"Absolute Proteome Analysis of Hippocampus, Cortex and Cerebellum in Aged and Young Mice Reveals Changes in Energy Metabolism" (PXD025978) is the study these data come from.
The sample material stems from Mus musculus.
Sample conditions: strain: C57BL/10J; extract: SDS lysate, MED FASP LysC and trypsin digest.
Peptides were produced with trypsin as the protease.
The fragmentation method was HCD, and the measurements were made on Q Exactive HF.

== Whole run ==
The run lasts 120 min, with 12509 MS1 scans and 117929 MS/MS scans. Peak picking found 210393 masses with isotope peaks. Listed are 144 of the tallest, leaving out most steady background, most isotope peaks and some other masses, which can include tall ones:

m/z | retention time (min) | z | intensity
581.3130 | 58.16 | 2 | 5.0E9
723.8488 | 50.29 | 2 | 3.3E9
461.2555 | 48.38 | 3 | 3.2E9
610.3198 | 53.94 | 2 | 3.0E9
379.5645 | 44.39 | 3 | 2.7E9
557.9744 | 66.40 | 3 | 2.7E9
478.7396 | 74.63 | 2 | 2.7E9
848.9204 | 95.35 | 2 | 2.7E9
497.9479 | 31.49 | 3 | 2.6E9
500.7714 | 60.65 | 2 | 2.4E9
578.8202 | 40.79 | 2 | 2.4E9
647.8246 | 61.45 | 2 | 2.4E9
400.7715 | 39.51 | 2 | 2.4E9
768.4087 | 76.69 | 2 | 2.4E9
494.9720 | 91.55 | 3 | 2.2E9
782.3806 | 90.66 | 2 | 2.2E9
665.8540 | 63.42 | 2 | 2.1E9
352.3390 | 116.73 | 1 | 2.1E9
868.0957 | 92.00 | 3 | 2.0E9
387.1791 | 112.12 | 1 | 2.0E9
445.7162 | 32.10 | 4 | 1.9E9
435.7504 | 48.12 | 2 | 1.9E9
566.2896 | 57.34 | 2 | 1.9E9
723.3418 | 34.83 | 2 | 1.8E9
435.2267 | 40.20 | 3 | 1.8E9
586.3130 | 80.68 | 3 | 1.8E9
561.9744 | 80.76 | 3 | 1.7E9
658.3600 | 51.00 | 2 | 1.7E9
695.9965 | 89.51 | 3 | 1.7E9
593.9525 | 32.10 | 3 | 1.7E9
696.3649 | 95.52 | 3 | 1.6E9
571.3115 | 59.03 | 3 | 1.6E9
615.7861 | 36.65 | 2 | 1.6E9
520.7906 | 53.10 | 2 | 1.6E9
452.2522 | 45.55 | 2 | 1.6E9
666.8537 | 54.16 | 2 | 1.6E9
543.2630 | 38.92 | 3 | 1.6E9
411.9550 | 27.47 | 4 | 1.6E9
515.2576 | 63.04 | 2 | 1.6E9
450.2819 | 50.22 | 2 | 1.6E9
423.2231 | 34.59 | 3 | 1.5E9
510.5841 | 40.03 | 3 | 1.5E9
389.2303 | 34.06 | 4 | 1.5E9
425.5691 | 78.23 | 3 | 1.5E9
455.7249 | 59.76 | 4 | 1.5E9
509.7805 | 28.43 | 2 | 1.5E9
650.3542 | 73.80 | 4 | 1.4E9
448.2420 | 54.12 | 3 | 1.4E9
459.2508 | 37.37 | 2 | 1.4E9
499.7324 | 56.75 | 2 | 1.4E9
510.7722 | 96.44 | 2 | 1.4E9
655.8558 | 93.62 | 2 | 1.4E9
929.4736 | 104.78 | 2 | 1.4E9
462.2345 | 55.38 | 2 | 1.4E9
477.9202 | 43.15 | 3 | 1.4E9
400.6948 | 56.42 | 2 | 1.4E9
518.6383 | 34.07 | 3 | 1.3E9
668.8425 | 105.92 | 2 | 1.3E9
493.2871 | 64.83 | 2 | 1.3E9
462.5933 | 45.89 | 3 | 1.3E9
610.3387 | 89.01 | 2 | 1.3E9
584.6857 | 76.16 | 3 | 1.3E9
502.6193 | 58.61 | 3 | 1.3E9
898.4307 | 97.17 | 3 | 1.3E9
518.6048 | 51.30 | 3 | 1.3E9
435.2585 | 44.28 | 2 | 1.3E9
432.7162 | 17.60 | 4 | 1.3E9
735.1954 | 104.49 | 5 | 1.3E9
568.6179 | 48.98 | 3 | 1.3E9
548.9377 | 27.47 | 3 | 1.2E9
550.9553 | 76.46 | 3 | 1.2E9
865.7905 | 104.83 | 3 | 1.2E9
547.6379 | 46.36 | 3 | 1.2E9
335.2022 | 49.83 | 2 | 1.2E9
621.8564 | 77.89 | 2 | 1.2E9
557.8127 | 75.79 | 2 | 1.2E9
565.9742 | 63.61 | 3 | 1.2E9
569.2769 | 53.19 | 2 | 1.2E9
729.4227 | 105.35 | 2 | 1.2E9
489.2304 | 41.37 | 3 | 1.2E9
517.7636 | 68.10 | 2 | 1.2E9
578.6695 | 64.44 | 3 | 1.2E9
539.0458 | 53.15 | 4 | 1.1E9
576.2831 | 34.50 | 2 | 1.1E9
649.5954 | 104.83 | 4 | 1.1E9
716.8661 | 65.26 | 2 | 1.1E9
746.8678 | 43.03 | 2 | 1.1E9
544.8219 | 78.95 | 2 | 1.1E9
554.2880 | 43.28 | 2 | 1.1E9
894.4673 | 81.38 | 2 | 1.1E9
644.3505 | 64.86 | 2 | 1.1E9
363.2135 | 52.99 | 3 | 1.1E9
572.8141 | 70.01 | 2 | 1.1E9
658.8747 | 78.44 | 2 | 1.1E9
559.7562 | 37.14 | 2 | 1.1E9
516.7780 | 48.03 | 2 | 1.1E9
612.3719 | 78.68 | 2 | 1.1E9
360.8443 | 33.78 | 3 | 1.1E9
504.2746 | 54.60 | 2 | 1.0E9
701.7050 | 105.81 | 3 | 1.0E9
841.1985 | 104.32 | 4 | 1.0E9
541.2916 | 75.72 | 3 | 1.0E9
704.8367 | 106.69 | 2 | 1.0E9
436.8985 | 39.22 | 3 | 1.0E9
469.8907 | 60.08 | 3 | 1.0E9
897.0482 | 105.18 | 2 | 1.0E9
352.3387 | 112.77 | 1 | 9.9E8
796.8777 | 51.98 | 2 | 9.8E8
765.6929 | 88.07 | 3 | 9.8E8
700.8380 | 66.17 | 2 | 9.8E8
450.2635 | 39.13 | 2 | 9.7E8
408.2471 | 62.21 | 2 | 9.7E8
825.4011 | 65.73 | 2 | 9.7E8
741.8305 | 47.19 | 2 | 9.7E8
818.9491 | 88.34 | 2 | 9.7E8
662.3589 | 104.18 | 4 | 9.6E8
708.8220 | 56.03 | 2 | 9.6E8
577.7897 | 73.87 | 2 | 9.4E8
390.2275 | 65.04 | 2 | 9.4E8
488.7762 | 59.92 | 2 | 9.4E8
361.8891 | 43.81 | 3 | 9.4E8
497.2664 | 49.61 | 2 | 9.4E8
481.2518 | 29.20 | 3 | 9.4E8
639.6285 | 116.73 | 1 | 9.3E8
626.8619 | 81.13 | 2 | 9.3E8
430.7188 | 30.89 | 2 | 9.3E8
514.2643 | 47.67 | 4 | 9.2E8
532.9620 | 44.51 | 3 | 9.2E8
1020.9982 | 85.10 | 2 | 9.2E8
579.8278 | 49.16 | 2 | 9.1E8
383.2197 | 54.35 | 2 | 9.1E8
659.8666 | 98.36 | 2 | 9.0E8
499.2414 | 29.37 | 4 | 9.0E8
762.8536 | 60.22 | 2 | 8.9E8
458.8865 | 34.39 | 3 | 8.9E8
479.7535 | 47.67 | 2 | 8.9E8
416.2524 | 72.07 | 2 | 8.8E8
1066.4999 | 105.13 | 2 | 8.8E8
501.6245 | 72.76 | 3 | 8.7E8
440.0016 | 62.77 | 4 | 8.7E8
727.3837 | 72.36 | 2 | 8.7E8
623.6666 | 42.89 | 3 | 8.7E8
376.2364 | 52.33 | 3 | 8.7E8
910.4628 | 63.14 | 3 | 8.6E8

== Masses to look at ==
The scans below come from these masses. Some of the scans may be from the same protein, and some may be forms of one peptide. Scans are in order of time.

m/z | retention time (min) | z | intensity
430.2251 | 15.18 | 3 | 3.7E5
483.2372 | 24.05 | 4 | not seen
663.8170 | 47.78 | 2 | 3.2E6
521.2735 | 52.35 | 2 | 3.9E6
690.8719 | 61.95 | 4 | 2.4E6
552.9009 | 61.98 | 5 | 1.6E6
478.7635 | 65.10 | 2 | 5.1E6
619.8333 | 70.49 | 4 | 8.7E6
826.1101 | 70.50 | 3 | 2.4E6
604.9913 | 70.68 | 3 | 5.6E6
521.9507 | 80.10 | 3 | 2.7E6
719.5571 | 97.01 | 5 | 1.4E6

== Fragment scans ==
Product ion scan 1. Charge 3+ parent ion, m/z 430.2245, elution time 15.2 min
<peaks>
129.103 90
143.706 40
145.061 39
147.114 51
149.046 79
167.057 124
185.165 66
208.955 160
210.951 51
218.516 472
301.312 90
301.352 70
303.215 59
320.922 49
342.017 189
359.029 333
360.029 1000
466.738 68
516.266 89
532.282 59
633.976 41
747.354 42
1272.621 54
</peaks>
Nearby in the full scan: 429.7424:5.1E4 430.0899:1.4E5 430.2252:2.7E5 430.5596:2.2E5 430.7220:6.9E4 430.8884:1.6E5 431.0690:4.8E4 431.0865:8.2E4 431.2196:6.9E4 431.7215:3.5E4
Peptide candidates: unknown

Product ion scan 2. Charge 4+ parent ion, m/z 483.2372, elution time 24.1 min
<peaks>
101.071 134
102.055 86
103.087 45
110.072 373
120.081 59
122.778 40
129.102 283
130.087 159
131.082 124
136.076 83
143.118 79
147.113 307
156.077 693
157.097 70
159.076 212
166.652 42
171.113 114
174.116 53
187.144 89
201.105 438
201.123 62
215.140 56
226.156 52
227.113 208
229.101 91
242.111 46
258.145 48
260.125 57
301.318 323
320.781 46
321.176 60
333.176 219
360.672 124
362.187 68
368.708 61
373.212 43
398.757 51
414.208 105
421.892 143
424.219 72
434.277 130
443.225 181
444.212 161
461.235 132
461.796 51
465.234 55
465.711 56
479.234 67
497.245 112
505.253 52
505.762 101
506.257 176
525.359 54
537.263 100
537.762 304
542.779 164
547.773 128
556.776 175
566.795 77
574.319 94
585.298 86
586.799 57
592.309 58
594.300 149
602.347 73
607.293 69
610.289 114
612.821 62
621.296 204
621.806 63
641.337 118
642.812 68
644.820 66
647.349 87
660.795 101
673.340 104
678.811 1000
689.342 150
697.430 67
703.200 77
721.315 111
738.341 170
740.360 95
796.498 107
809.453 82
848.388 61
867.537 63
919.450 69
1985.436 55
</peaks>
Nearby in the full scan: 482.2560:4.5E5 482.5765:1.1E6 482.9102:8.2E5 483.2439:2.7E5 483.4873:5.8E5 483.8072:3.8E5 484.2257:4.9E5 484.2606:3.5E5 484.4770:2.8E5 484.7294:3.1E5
Peptide candidates:
1) DNVRREGPSTEDIQGEK	near certain, 99%
Protein: DENN domain containing 4A (Dennd4a, E9Q8V6)
Annotated peaks:
y(1)+: 147.113
y(3)+: 333.176
y(4)+: 461.235
y(5)+: 574.319
y(6)+: 689.342
b(5)++: 321.176
b(7)++: 414.208
b(9)++: 506.257
b(10)++: 556.776
b(11)++: 621.296
b(12)++: 678.811
y(1)-H2O+: 129.102
y(1)-NH3+: 130.087
y(2)-H2O+: 258.145
y(4)-H2O+: 443.225
y(4)-NH3+: 444.212
b(9)-H2O++: 497.245
b(10)-H2O++: 547.773
immonium Q: 101.071
immonium E: 102.055

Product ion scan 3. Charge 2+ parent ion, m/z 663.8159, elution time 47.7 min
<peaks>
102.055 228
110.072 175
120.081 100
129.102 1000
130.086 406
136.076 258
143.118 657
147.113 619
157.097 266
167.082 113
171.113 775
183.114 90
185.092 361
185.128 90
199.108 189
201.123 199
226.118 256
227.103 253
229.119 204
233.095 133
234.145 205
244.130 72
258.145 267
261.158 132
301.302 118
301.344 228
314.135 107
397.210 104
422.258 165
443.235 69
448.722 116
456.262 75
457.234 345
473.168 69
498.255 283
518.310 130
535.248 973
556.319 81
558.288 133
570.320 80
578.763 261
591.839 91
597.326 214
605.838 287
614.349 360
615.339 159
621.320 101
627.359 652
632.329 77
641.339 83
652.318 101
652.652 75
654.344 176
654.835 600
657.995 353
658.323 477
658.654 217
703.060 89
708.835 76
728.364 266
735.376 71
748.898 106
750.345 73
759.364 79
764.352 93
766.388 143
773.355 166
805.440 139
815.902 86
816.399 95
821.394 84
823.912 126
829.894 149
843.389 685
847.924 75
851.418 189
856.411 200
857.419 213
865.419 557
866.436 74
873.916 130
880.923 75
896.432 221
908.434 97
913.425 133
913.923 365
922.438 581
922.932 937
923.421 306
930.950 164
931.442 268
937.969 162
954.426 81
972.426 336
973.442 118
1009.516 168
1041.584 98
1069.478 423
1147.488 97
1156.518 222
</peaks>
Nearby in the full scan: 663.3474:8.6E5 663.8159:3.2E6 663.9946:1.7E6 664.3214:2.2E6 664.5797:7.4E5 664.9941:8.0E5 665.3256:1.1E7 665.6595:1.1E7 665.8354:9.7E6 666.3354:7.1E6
Peptide candidates:
1) AVSPEN[Deamidated]MVTYSK	near certain, 99%
Protein: OX-2 membrane glycoprotein (Cd200, O54901)
Annotated peaks:
y(1)+: 147.113
y(2)+: 234.145
y(3)+: 397.210
y(4)+: 498.255
y(5)+: 597.326
y(6)+: 728.364
y(7)+: 843.389
y(8)+: 972.426
y(9)+: 1069.478
y(9)++: 535.248
y(10)+: 1156.518
y(10)++: 578.763
b(2)+: 171.113
b(3)+: 258.145
y(1)-H2O+: 129.102
y(1)-NH3+: 130.086
y(8)-H2O+: 954.426
a(2)+: 143.118
internal SPE: 314.135
internal PEN[Deamidated]M: 473.168
immonium E: 102.055
immonium Y: 136.076

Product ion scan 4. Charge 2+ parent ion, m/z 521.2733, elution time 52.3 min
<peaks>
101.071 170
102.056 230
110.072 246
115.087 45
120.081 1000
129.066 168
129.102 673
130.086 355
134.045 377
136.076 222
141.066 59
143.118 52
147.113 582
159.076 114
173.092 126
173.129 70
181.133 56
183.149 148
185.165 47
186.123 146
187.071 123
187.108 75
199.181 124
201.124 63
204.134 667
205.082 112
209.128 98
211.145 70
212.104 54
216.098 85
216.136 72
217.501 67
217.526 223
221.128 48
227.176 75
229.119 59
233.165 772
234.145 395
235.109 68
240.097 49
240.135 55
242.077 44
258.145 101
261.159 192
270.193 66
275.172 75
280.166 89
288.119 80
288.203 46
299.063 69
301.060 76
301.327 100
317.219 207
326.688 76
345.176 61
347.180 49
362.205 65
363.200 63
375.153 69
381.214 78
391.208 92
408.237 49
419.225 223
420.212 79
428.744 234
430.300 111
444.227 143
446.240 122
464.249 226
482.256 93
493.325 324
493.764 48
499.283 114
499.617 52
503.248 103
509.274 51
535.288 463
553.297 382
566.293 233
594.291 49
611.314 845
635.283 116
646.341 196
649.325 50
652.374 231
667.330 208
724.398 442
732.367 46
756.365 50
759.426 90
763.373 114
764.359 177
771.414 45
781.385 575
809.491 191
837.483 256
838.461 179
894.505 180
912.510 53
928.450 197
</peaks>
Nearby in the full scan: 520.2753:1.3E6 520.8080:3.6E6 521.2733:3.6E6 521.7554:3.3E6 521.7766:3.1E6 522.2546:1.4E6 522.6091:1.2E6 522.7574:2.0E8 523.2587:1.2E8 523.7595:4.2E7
Peptide candidates:
1) LFNTFGSQK	near certain, 99%
Protein: OX-2 membrane glycoprotein (Cd200, O54901)
Annotated peaks:
y(1)+: 147.113
y(2)+: 275.172
y(3)+: 362.205
y(4)+: 419.225
y(5)+: 566.293
y(7)+: 781.385
y(8)+: 928.450
b(2)+: 261.159
y(1)-H2O+: 129.102
y(1)-NH3+: 130.086
y(2)-NH3+: 258.145
y(3)-NH3+: 345.176
y(6)-H2O+: 649.325
y(7)-H2O+: 763.373
y(7)-NH3+: 764.359
a(2)+: 233.165
immonium Q: 101.071
immonium F: 120.081

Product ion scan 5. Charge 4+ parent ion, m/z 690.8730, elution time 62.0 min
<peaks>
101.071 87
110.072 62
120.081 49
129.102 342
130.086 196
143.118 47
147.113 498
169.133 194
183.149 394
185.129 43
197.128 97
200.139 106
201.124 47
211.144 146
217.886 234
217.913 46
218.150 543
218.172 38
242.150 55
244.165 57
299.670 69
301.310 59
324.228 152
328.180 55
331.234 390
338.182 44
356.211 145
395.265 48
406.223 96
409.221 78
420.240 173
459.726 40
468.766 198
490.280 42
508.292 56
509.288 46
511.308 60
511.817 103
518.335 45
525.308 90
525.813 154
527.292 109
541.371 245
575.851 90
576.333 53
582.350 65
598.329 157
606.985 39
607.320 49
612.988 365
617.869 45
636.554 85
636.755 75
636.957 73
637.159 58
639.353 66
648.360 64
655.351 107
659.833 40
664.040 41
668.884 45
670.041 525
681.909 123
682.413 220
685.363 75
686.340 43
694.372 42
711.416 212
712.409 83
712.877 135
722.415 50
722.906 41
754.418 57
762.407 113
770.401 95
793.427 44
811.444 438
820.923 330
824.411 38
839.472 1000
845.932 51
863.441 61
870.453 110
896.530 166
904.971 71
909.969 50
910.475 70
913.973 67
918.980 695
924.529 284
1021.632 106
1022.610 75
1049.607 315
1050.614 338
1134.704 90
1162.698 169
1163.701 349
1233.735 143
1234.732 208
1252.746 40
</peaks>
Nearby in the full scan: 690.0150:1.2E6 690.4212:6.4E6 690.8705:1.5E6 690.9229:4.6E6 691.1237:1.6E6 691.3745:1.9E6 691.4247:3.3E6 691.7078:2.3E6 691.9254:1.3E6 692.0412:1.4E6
Peptide candidates:
1) QRELQVGIPVTDEAGQRLGHSVTAAK	near certain, 99%
Protein: Sideroflexin-3 (Sfxn3, Q91V61)
Annotated peaks:
y(1)+: 147.113
y(2)+: 218.150
y(6)+: 576.333
y(13)++: 648.360
y(14)++: 712.877
y(16)++: 820.923
y(17)++: 870.453
y(18)++: 918.980
y(18)+++: 612.988
b(4)+: 527.292
b(5)+: 655.351
b(5)++: 328.180
b(6)+: 754.418
b(7)+: 811.444
b(7)++: 406.223
b(8)+: 924.529
y(1)-H2O+: 129.102
y(1)-NH3+: 130.086
y(2)-H2O+: 200.139
y(2)-NH3+: 201.124
y(13)-H2O++: 639.353
y(18)-H2O++: 909.969
y(18)-NH3++: 910.475
b(4)-H2O+: 509.288
b(7)-H2O+: 793.427
a(1)+: 101.071
a(8)+: 896.530
immonium H: 110.072
Likely also present: RLQEALQPILAK (2+), giving y(3)+ 331.234, y(5)+ 541.371, b(5)+ 598.329, b(6)+ 711.416, b(7)+ 839.472, b(9)+ 1049.607, b(10)+ 1162.698, b(11)+ 1233.735

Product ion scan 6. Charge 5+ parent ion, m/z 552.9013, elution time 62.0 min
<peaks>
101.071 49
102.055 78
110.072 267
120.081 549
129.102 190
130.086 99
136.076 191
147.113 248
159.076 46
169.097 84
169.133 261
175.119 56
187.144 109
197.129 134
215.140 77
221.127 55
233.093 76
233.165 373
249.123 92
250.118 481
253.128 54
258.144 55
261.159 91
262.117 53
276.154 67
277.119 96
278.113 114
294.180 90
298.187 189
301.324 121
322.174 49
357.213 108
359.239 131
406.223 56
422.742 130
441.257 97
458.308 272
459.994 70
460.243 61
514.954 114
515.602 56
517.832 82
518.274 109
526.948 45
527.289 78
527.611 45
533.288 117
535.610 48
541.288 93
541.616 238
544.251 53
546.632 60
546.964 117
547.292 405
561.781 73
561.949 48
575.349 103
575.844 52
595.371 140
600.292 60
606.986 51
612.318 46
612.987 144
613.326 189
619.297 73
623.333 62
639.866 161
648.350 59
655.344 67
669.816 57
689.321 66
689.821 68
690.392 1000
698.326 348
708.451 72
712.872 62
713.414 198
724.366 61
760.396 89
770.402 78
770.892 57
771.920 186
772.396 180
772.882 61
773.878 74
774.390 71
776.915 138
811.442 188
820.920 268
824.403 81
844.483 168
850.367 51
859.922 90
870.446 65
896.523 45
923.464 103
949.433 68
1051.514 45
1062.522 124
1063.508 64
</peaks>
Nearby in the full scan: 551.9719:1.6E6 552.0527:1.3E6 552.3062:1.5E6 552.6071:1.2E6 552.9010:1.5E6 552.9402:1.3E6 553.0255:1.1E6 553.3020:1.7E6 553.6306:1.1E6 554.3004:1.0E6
The same neutral mass as scan 5, in a different charge state and at about the same time. Recurring here: scan 5's b(7)+, b(7)++, y(1)+, y(13)++, y(14)++, y(16)++, y(17)++ and y(18)+++.
Peptide candidates:
1) QRELQVGIPVTDEAGQRLGHSVTAAK	very likely, 90%
Protein: Sideroflexin-3 (Sfxn3, Q91V61)
Annotated peaks:
y(1)+: 147.113
y(8)+: 770.402
y(13)++: 648.350
y(14)++: 712.872
y(16)++: 820.920
y(17)++: 870.446
y(18)+++: 612.987
b(4)+: 527.289
b(5)+: 655.344
b(7)+: 811.442
b(7)++: 406.223
y(1)-H2O+: 129.102
y(1)-NH3+: 130.086
b(13)-H2O++: 724.366
b(14)-NH3++: 760.396
a(1)+: 101.071
immonium E: 102.055
immonium H: 110.072
y(18)+++ isotope: 613.326

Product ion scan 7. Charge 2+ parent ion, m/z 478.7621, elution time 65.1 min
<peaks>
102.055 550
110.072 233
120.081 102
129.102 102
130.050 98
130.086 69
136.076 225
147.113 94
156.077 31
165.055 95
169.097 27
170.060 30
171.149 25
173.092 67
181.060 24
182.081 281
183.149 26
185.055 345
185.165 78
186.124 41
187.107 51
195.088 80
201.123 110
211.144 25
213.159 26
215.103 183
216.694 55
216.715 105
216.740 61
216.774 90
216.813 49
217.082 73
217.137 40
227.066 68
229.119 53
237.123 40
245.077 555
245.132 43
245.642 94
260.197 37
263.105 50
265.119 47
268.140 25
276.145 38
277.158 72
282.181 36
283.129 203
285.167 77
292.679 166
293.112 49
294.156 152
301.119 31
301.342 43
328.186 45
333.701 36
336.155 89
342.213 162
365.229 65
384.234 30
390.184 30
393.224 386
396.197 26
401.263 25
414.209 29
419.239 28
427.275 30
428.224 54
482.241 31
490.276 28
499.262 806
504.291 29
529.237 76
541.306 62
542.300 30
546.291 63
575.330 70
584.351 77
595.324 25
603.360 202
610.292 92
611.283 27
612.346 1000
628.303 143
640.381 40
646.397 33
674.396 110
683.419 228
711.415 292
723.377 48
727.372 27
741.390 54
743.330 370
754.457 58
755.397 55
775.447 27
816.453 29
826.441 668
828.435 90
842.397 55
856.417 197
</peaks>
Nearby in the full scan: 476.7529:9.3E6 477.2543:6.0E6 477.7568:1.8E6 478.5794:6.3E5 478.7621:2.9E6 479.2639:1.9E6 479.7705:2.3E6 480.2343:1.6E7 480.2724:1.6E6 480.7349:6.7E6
Peptide candidates:
1) KHTNSLEK	long shot, 35%
2) something unlisted	likely, 65%
Protein: ATP-binding cassette sub-family C member 3 (Abcc3, B2RX12), if the peptide is right
Annotated peaks:
y(1)+: 147.113
y(7)+: 828.435
y(1)-H2O+: 129.102
y(1)-NH3+: 130.086
immonium E: 102.055
immonium H: 110.072

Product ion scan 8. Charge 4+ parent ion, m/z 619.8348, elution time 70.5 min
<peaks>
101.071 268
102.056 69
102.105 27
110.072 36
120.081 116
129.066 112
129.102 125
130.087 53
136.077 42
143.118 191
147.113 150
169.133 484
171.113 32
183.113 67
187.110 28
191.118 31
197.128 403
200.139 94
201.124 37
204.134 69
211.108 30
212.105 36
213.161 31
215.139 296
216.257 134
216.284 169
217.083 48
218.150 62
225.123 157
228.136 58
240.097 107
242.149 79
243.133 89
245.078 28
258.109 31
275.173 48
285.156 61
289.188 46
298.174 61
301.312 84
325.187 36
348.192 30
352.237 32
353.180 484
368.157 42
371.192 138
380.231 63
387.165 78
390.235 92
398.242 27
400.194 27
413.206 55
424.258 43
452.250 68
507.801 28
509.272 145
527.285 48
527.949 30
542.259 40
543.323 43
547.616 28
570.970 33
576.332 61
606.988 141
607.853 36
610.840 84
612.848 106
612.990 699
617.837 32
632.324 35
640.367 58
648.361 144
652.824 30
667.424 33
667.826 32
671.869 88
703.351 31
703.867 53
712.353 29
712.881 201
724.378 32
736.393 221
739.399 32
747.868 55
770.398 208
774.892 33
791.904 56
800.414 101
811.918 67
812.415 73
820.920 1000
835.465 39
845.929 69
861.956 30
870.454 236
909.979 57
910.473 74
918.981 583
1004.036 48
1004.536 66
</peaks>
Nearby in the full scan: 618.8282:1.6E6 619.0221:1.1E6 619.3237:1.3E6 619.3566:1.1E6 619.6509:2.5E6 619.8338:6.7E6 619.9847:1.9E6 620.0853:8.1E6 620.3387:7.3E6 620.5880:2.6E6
Compared with scan 5, the neutral mass is about 284.15 Da lighter. Shared peaks include scan 5's y(2)+, y(6)+, y(13)++, y(14)++, y(16)++, y(17)++, y(18)++ and y(18)+++. Moved by the same mass: that scan's b(4)+ to 243.133 (b(2)+ here), b(5)+ to 371.192 (b(3)+ here), b(7)+ to 527.285 (b(5)+ here), b(8)+ to 640.367 (b(6)+ here).
Peptide candidates:
1) ELQVGIPVTDEAGQRLGHSVTAAK	near certain, 99%
Protein: Sideroflexin-3 (Sfxn3, Q91V61)
Annotated peaks:
y(1)+: 147.113
y(2)+: 218.150
y(3)+: 289.188
y(4)+: 390.235
y(6)+: 576.332
y(12)++: 612.848
y(13)++: 648.361
y(14)++: 712.881
y(15)++: 770.398
y(16)++: 820.920
y(16)+++: 547.616
y(17)++: 870.454
y(18)++: 918.981
y(18)+++: 612.990
y(20)++: 1004.036
b(2)+: 243.133
b(3)+: 371.192
b(5)+: 527.285
b(6)+: 640.367
y(1)-H2O+: 129.102
y(1)-NH3+: 130.087
y(2)-H2O+: 200.139
y(2)-NH3+: 201.124
y(4)-NH3++: 187.110
y(7)-H2O++: 348.192
y(16)-H2O++: 811.918
y(16)-NH3++: 812.415
y(18)-H2O++: 909.979
y(18)-NH3++: 910.473
b(2)-H2O+: 225.123
b(3)-H2O+: 353.180
b(4)-H2O+: 452.250
b(5)-H2O+: 509.272
a(1)+: 102.056
a(2)+: 215.139
internal AG: 129.066
internal GI-CO: 143.118
internal PV-CO: 169.133
internal GI: 171.113
internal PV: 197.128
internal TD: 217.083
internal QV: 228.136
internal EAG-H2O: 240.097
internal LQ: 242.149
internal DE: 245.078
internal EAG: 258.109
internal QVG: 285.156
internal PVT: 298.174
internal LQVG: 398.242
internal PVTD: 413.206
immonium Q: 101.071
immonium H: 110.072
y(20)++ isotope: 1004.536

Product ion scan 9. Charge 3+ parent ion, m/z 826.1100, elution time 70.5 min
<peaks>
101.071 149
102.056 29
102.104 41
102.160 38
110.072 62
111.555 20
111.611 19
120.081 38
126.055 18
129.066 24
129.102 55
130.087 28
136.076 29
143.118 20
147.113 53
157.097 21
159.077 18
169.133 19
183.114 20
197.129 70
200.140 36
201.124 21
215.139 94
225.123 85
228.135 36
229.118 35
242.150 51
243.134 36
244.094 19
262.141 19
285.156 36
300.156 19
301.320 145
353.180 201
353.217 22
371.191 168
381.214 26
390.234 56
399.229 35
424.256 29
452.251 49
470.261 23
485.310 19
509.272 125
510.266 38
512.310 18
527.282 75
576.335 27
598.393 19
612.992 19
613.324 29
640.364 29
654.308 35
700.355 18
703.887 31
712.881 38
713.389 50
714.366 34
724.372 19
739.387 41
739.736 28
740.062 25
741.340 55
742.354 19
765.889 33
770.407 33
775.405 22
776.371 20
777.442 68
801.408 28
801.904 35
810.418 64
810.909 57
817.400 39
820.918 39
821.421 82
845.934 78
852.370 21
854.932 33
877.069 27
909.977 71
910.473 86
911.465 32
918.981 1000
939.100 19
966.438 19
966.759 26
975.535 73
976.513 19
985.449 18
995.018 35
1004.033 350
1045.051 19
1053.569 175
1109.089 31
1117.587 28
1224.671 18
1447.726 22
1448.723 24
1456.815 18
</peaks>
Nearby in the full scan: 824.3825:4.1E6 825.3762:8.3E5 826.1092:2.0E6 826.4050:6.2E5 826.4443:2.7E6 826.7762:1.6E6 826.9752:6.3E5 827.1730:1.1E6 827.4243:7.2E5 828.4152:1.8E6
The same neutral mass as scan 8, in a different charge state and at about the same time. Shared peaks include scan 8's b(6)+, y(1)+, y(4)+, y(6)+, y(14)++, y(16)++, y(18)++ and y(20)++.
Peptide candidates:
1) ELQVGIPVTDEAGQRLGHSVTAAK	near certain, 99%
Protein: Sideroflexin-3 (Sfxn3, Q91V61)
Annotated peaks:
y(1)+: 147.113
y(4)+: 390.234
y(6)+: 576.335
y(7)+: 713.389
y(8)+: 770.407
y(12)+: 1224.671
y(14)++: 712.881
y(16)++: 820.918
y(18)++: 918.981
y(19)++: 975.535
y(20)++: 1004.033
y(21)++: 1053.569
y(22)++: 1117.587
b(2)+: 243.134
b(3)+: 371.191
b(4)+: 470.261
b(5)+: 527.282
b(6)+: 640.364
y(1)-H2O+: 129.102
y(1)-NH3+: 130.087
y(2)-H2O+: 200.140
y(2)-NH3+: 201.124
y(14)-H2O++: 703.887
y(18)-H2O++: 909.977
y(18)-NH3++: 910.473
y(20)-H2O++: 995.018
y(21)-NH3++: 1045.051
y(22)-NH3++: 1109.089
b(2)-H2O+: 225.123
b(3)-H2O+: 353.180
b(4)-H2O+: 452.251
b(5)-H2O+: 509.272
a(1)+: 102.056
a(2)+: 215.139
internal AG: 129.066
internal VG: 157.097
internal PV-CO: 169.133
internal PV: 197.129
internal QV: 228.135
internal LQ: 242.150
internal QVG: 285.156
immonium Q: 101.071
immonium H: 110.072

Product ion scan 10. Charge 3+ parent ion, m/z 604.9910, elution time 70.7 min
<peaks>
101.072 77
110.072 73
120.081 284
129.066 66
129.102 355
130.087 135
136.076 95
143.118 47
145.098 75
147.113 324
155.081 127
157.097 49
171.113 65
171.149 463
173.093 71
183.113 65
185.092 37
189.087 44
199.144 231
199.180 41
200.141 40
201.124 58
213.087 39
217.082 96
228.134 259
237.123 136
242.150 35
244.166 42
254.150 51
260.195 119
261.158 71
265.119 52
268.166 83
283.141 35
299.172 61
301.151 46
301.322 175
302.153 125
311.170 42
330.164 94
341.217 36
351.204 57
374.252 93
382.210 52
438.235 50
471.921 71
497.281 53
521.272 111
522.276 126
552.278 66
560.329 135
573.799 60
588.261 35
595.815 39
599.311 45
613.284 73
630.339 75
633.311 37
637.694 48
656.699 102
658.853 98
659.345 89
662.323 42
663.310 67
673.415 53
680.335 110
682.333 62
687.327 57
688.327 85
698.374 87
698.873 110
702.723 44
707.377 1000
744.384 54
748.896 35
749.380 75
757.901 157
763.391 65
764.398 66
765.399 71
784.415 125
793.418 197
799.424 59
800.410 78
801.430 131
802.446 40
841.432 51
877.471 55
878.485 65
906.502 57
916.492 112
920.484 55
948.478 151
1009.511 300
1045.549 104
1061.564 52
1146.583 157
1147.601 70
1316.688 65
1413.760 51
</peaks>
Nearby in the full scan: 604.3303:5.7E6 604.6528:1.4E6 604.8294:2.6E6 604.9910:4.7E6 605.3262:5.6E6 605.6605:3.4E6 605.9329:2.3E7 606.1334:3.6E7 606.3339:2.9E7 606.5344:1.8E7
Peptide candidates:
1) AGVATPGLTEDQLWRAK	near certain, 99%
Protein: Sideroflexin-3 (Sfxn3, Q91V61)
Annotated peaks:
y(1)+: 147.113
y(3)+: 374.252
y(4)+: 560.329
y(5)+: 673.415
y(7)+: 916.492
y(8)+: 1045.549
y(9)+: 1146.583
y(9)++: 573.799
y(10)++: 630.339
y(11)+: 1316.688
y(11)++: 658.853
y(12)+: 1413.760
y(12)++: 707.377
y(13)++: 757.901
y(14)++: 793.418
b(2)+: 129.066
b(3)+: 228.134
b(4)+: 299.172
y(1)-H2O+: 129.102
y(1)-NH3+: 130.087
y(2)-NH3+: 201.124
y(12)-H2O++: 698.374
y(12)-NH3++: 698.873
y(13)-H2O++: 748.896
y(13)-NH3++: 749.380
y(14)-H2O++: 784.415
b(5)-H2O+: 382.210
a(2)+: 101.072
a(3)+: 200.141
precursor-NH3+++: 599.311
internal PGL: 268.166
internal PGLTED: 613.284

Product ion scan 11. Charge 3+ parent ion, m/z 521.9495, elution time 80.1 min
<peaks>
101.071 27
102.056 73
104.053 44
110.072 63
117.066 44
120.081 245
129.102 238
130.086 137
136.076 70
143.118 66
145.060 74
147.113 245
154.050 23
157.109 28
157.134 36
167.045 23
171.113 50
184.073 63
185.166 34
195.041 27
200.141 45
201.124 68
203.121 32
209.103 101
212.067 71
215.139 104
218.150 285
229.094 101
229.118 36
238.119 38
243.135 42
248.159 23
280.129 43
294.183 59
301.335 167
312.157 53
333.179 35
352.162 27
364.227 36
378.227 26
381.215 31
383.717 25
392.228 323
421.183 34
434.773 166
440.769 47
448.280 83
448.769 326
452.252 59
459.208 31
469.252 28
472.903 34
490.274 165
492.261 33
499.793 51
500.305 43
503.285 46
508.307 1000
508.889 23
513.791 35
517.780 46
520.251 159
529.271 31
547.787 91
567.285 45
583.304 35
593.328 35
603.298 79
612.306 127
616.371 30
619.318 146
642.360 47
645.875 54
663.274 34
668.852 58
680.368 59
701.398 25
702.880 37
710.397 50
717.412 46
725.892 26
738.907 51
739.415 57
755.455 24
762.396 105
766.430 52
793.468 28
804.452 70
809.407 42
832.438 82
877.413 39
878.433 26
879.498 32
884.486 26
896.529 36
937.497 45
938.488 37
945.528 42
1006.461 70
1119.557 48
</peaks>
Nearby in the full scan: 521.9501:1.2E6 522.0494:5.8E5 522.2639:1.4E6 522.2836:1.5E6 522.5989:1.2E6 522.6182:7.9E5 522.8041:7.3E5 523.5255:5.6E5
Peptide candidates:
1) SGEVRLIELDASFK	near certain, 99%
Protein: DENN domain containing 4A (Dennd4a, E9Q8V6)
Annotated peaks:
y(1)+: 147.113
y(2)+: 294.183
y(3)+: 381.215
y(4)+: 452.252
y(5)+: 567.285
y(6)+: 680.368
y(7)+: 809.407
y(11)++: 645.875
y(12)++: 710.397
y(13)++: 738.907
b(2)+: 145.060
b(5)+: 529.271
b(6)+: 642.360
b(7)+: 755.455
b(7)++: 378.227
b(8)+: 884.486
y(1)-H2O+: 129.102
y(1)-NH3+: 130.086
y(12)-H2O++: 701.398
b(9)-H2O++: 490.274
b(10)-H2O++: 547.787
b(11)-H2O++: 583.304
a(2)+: 117.066
immonium E: 102.056
immonium F: 120.081
y(13)++ isotope: 739.415

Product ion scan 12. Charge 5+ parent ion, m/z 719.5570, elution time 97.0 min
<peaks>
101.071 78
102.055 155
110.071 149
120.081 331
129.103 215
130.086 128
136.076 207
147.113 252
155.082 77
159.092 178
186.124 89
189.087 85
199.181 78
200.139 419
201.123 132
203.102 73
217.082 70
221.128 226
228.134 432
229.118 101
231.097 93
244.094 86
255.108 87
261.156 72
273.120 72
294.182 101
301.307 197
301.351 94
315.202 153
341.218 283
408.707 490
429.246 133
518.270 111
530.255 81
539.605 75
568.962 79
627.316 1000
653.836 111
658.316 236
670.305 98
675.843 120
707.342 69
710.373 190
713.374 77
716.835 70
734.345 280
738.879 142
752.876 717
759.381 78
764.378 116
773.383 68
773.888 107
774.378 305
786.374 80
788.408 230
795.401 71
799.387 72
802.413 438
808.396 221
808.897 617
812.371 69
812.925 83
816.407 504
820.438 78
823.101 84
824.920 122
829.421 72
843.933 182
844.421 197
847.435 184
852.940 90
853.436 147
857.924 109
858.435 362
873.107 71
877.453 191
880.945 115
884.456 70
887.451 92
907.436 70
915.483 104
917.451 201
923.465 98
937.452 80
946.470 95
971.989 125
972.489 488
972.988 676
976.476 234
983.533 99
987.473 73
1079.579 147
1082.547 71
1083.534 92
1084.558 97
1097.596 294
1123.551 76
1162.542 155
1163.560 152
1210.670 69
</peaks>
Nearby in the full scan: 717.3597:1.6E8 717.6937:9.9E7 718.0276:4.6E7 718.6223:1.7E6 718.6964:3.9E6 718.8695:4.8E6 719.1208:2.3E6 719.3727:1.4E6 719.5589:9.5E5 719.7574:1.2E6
Peptide candidates:
1) SARDLDLRDGPGPPGVTENVGQSLWEISESHFK	very likely, 90%
Protein: Pannexin-1 (Panx1, Q9JIP4)
Annotated peaks:
y(1)+: 147.113
y(2)+: 294.182
y(4)+: 518.270
y(6)+: 734.345
y(7)+: 847.435
y(8)+: 976.476
y(9)+: 1162.542
y(13)++: 774.378
y(15)++: 880.945
b(6)+: 658.316
b(12)++: 627.316
b(13)++: 675.843
b(15)++: 752.876
b(16)++: 802.413
b(17)++: 852.940
b(17)+++: 568.962
b(18)++: 917.451
y(1)-H2O+: 129.103
y(1)-NH3+: 130.086
y(7)-H2O+: 829.421
y(17)-NH3++: 987.473
b(17)-H2O++: 843.933
b(17)-NH3++: 844.421
internal GQS-H2O: 255.108
internal GQS: 273.120
immonium Q: 101.071
immonium E: 102.055
immonium H: 110.071
immonium F: 120.081
immonium W: 159.092
b(17)++ isotope: 853.436

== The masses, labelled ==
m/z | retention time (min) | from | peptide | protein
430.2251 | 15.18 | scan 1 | unknown | -
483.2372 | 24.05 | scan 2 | DNVRREGPSTEDIQGEK | Dennd4a
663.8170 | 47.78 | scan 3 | AVSPEN[Deamidated]MVTYSK | Cd200
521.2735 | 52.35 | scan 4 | LFNTFGSQK | Cd200
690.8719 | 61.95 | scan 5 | QRELQVGIPVTDEAGQRLGHSVTAAK | Sfxn3
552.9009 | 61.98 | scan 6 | QRELQVGIPVTDEAGQRLGHSVTAAK | Sfxn3
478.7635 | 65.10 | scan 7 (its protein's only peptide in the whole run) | KHTNSLEK (only a guess) | Abcc3, if the peptide is right (rests on one peptide)
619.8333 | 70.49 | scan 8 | ELQVGIPVTDEAGQRLGHSVTAAK | Sfxn3
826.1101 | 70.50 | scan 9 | ELQVGIPVTDEAGQRLGHSVTAAK | Sfxn3
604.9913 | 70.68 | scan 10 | AGVATPGLTEDQLWRAK | Sfxn3
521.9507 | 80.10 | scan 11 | SGEVRLIELDASFK | Dennd4a
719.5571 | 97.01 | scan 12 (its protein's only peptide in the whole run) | SARDLDLRDGPGPPGVTENVGQSLWEISESHFK | Panx1 (rests on one peptide)

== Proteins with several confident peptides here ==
- Scans 2 and 11: 2 peptides of DENN domain containing 4A (Dennd4a, E9Q8V6). These scans cover residues 658-671 and 915-931 of its 1869 residues.
- Scans 3 and 4: 2 peptides of OX-2 membrane glycoprotein (Cd200, O54901). These scans cover residues 69-80 and 122-130 of its 278 residues.
- Scans 5, 6, 8, 9 and 10: 3 peptides of Sideroflexin-3 (Sfxn3, Q91V61). These scans cover residues 55-71 and 197-222 of its 321 residues.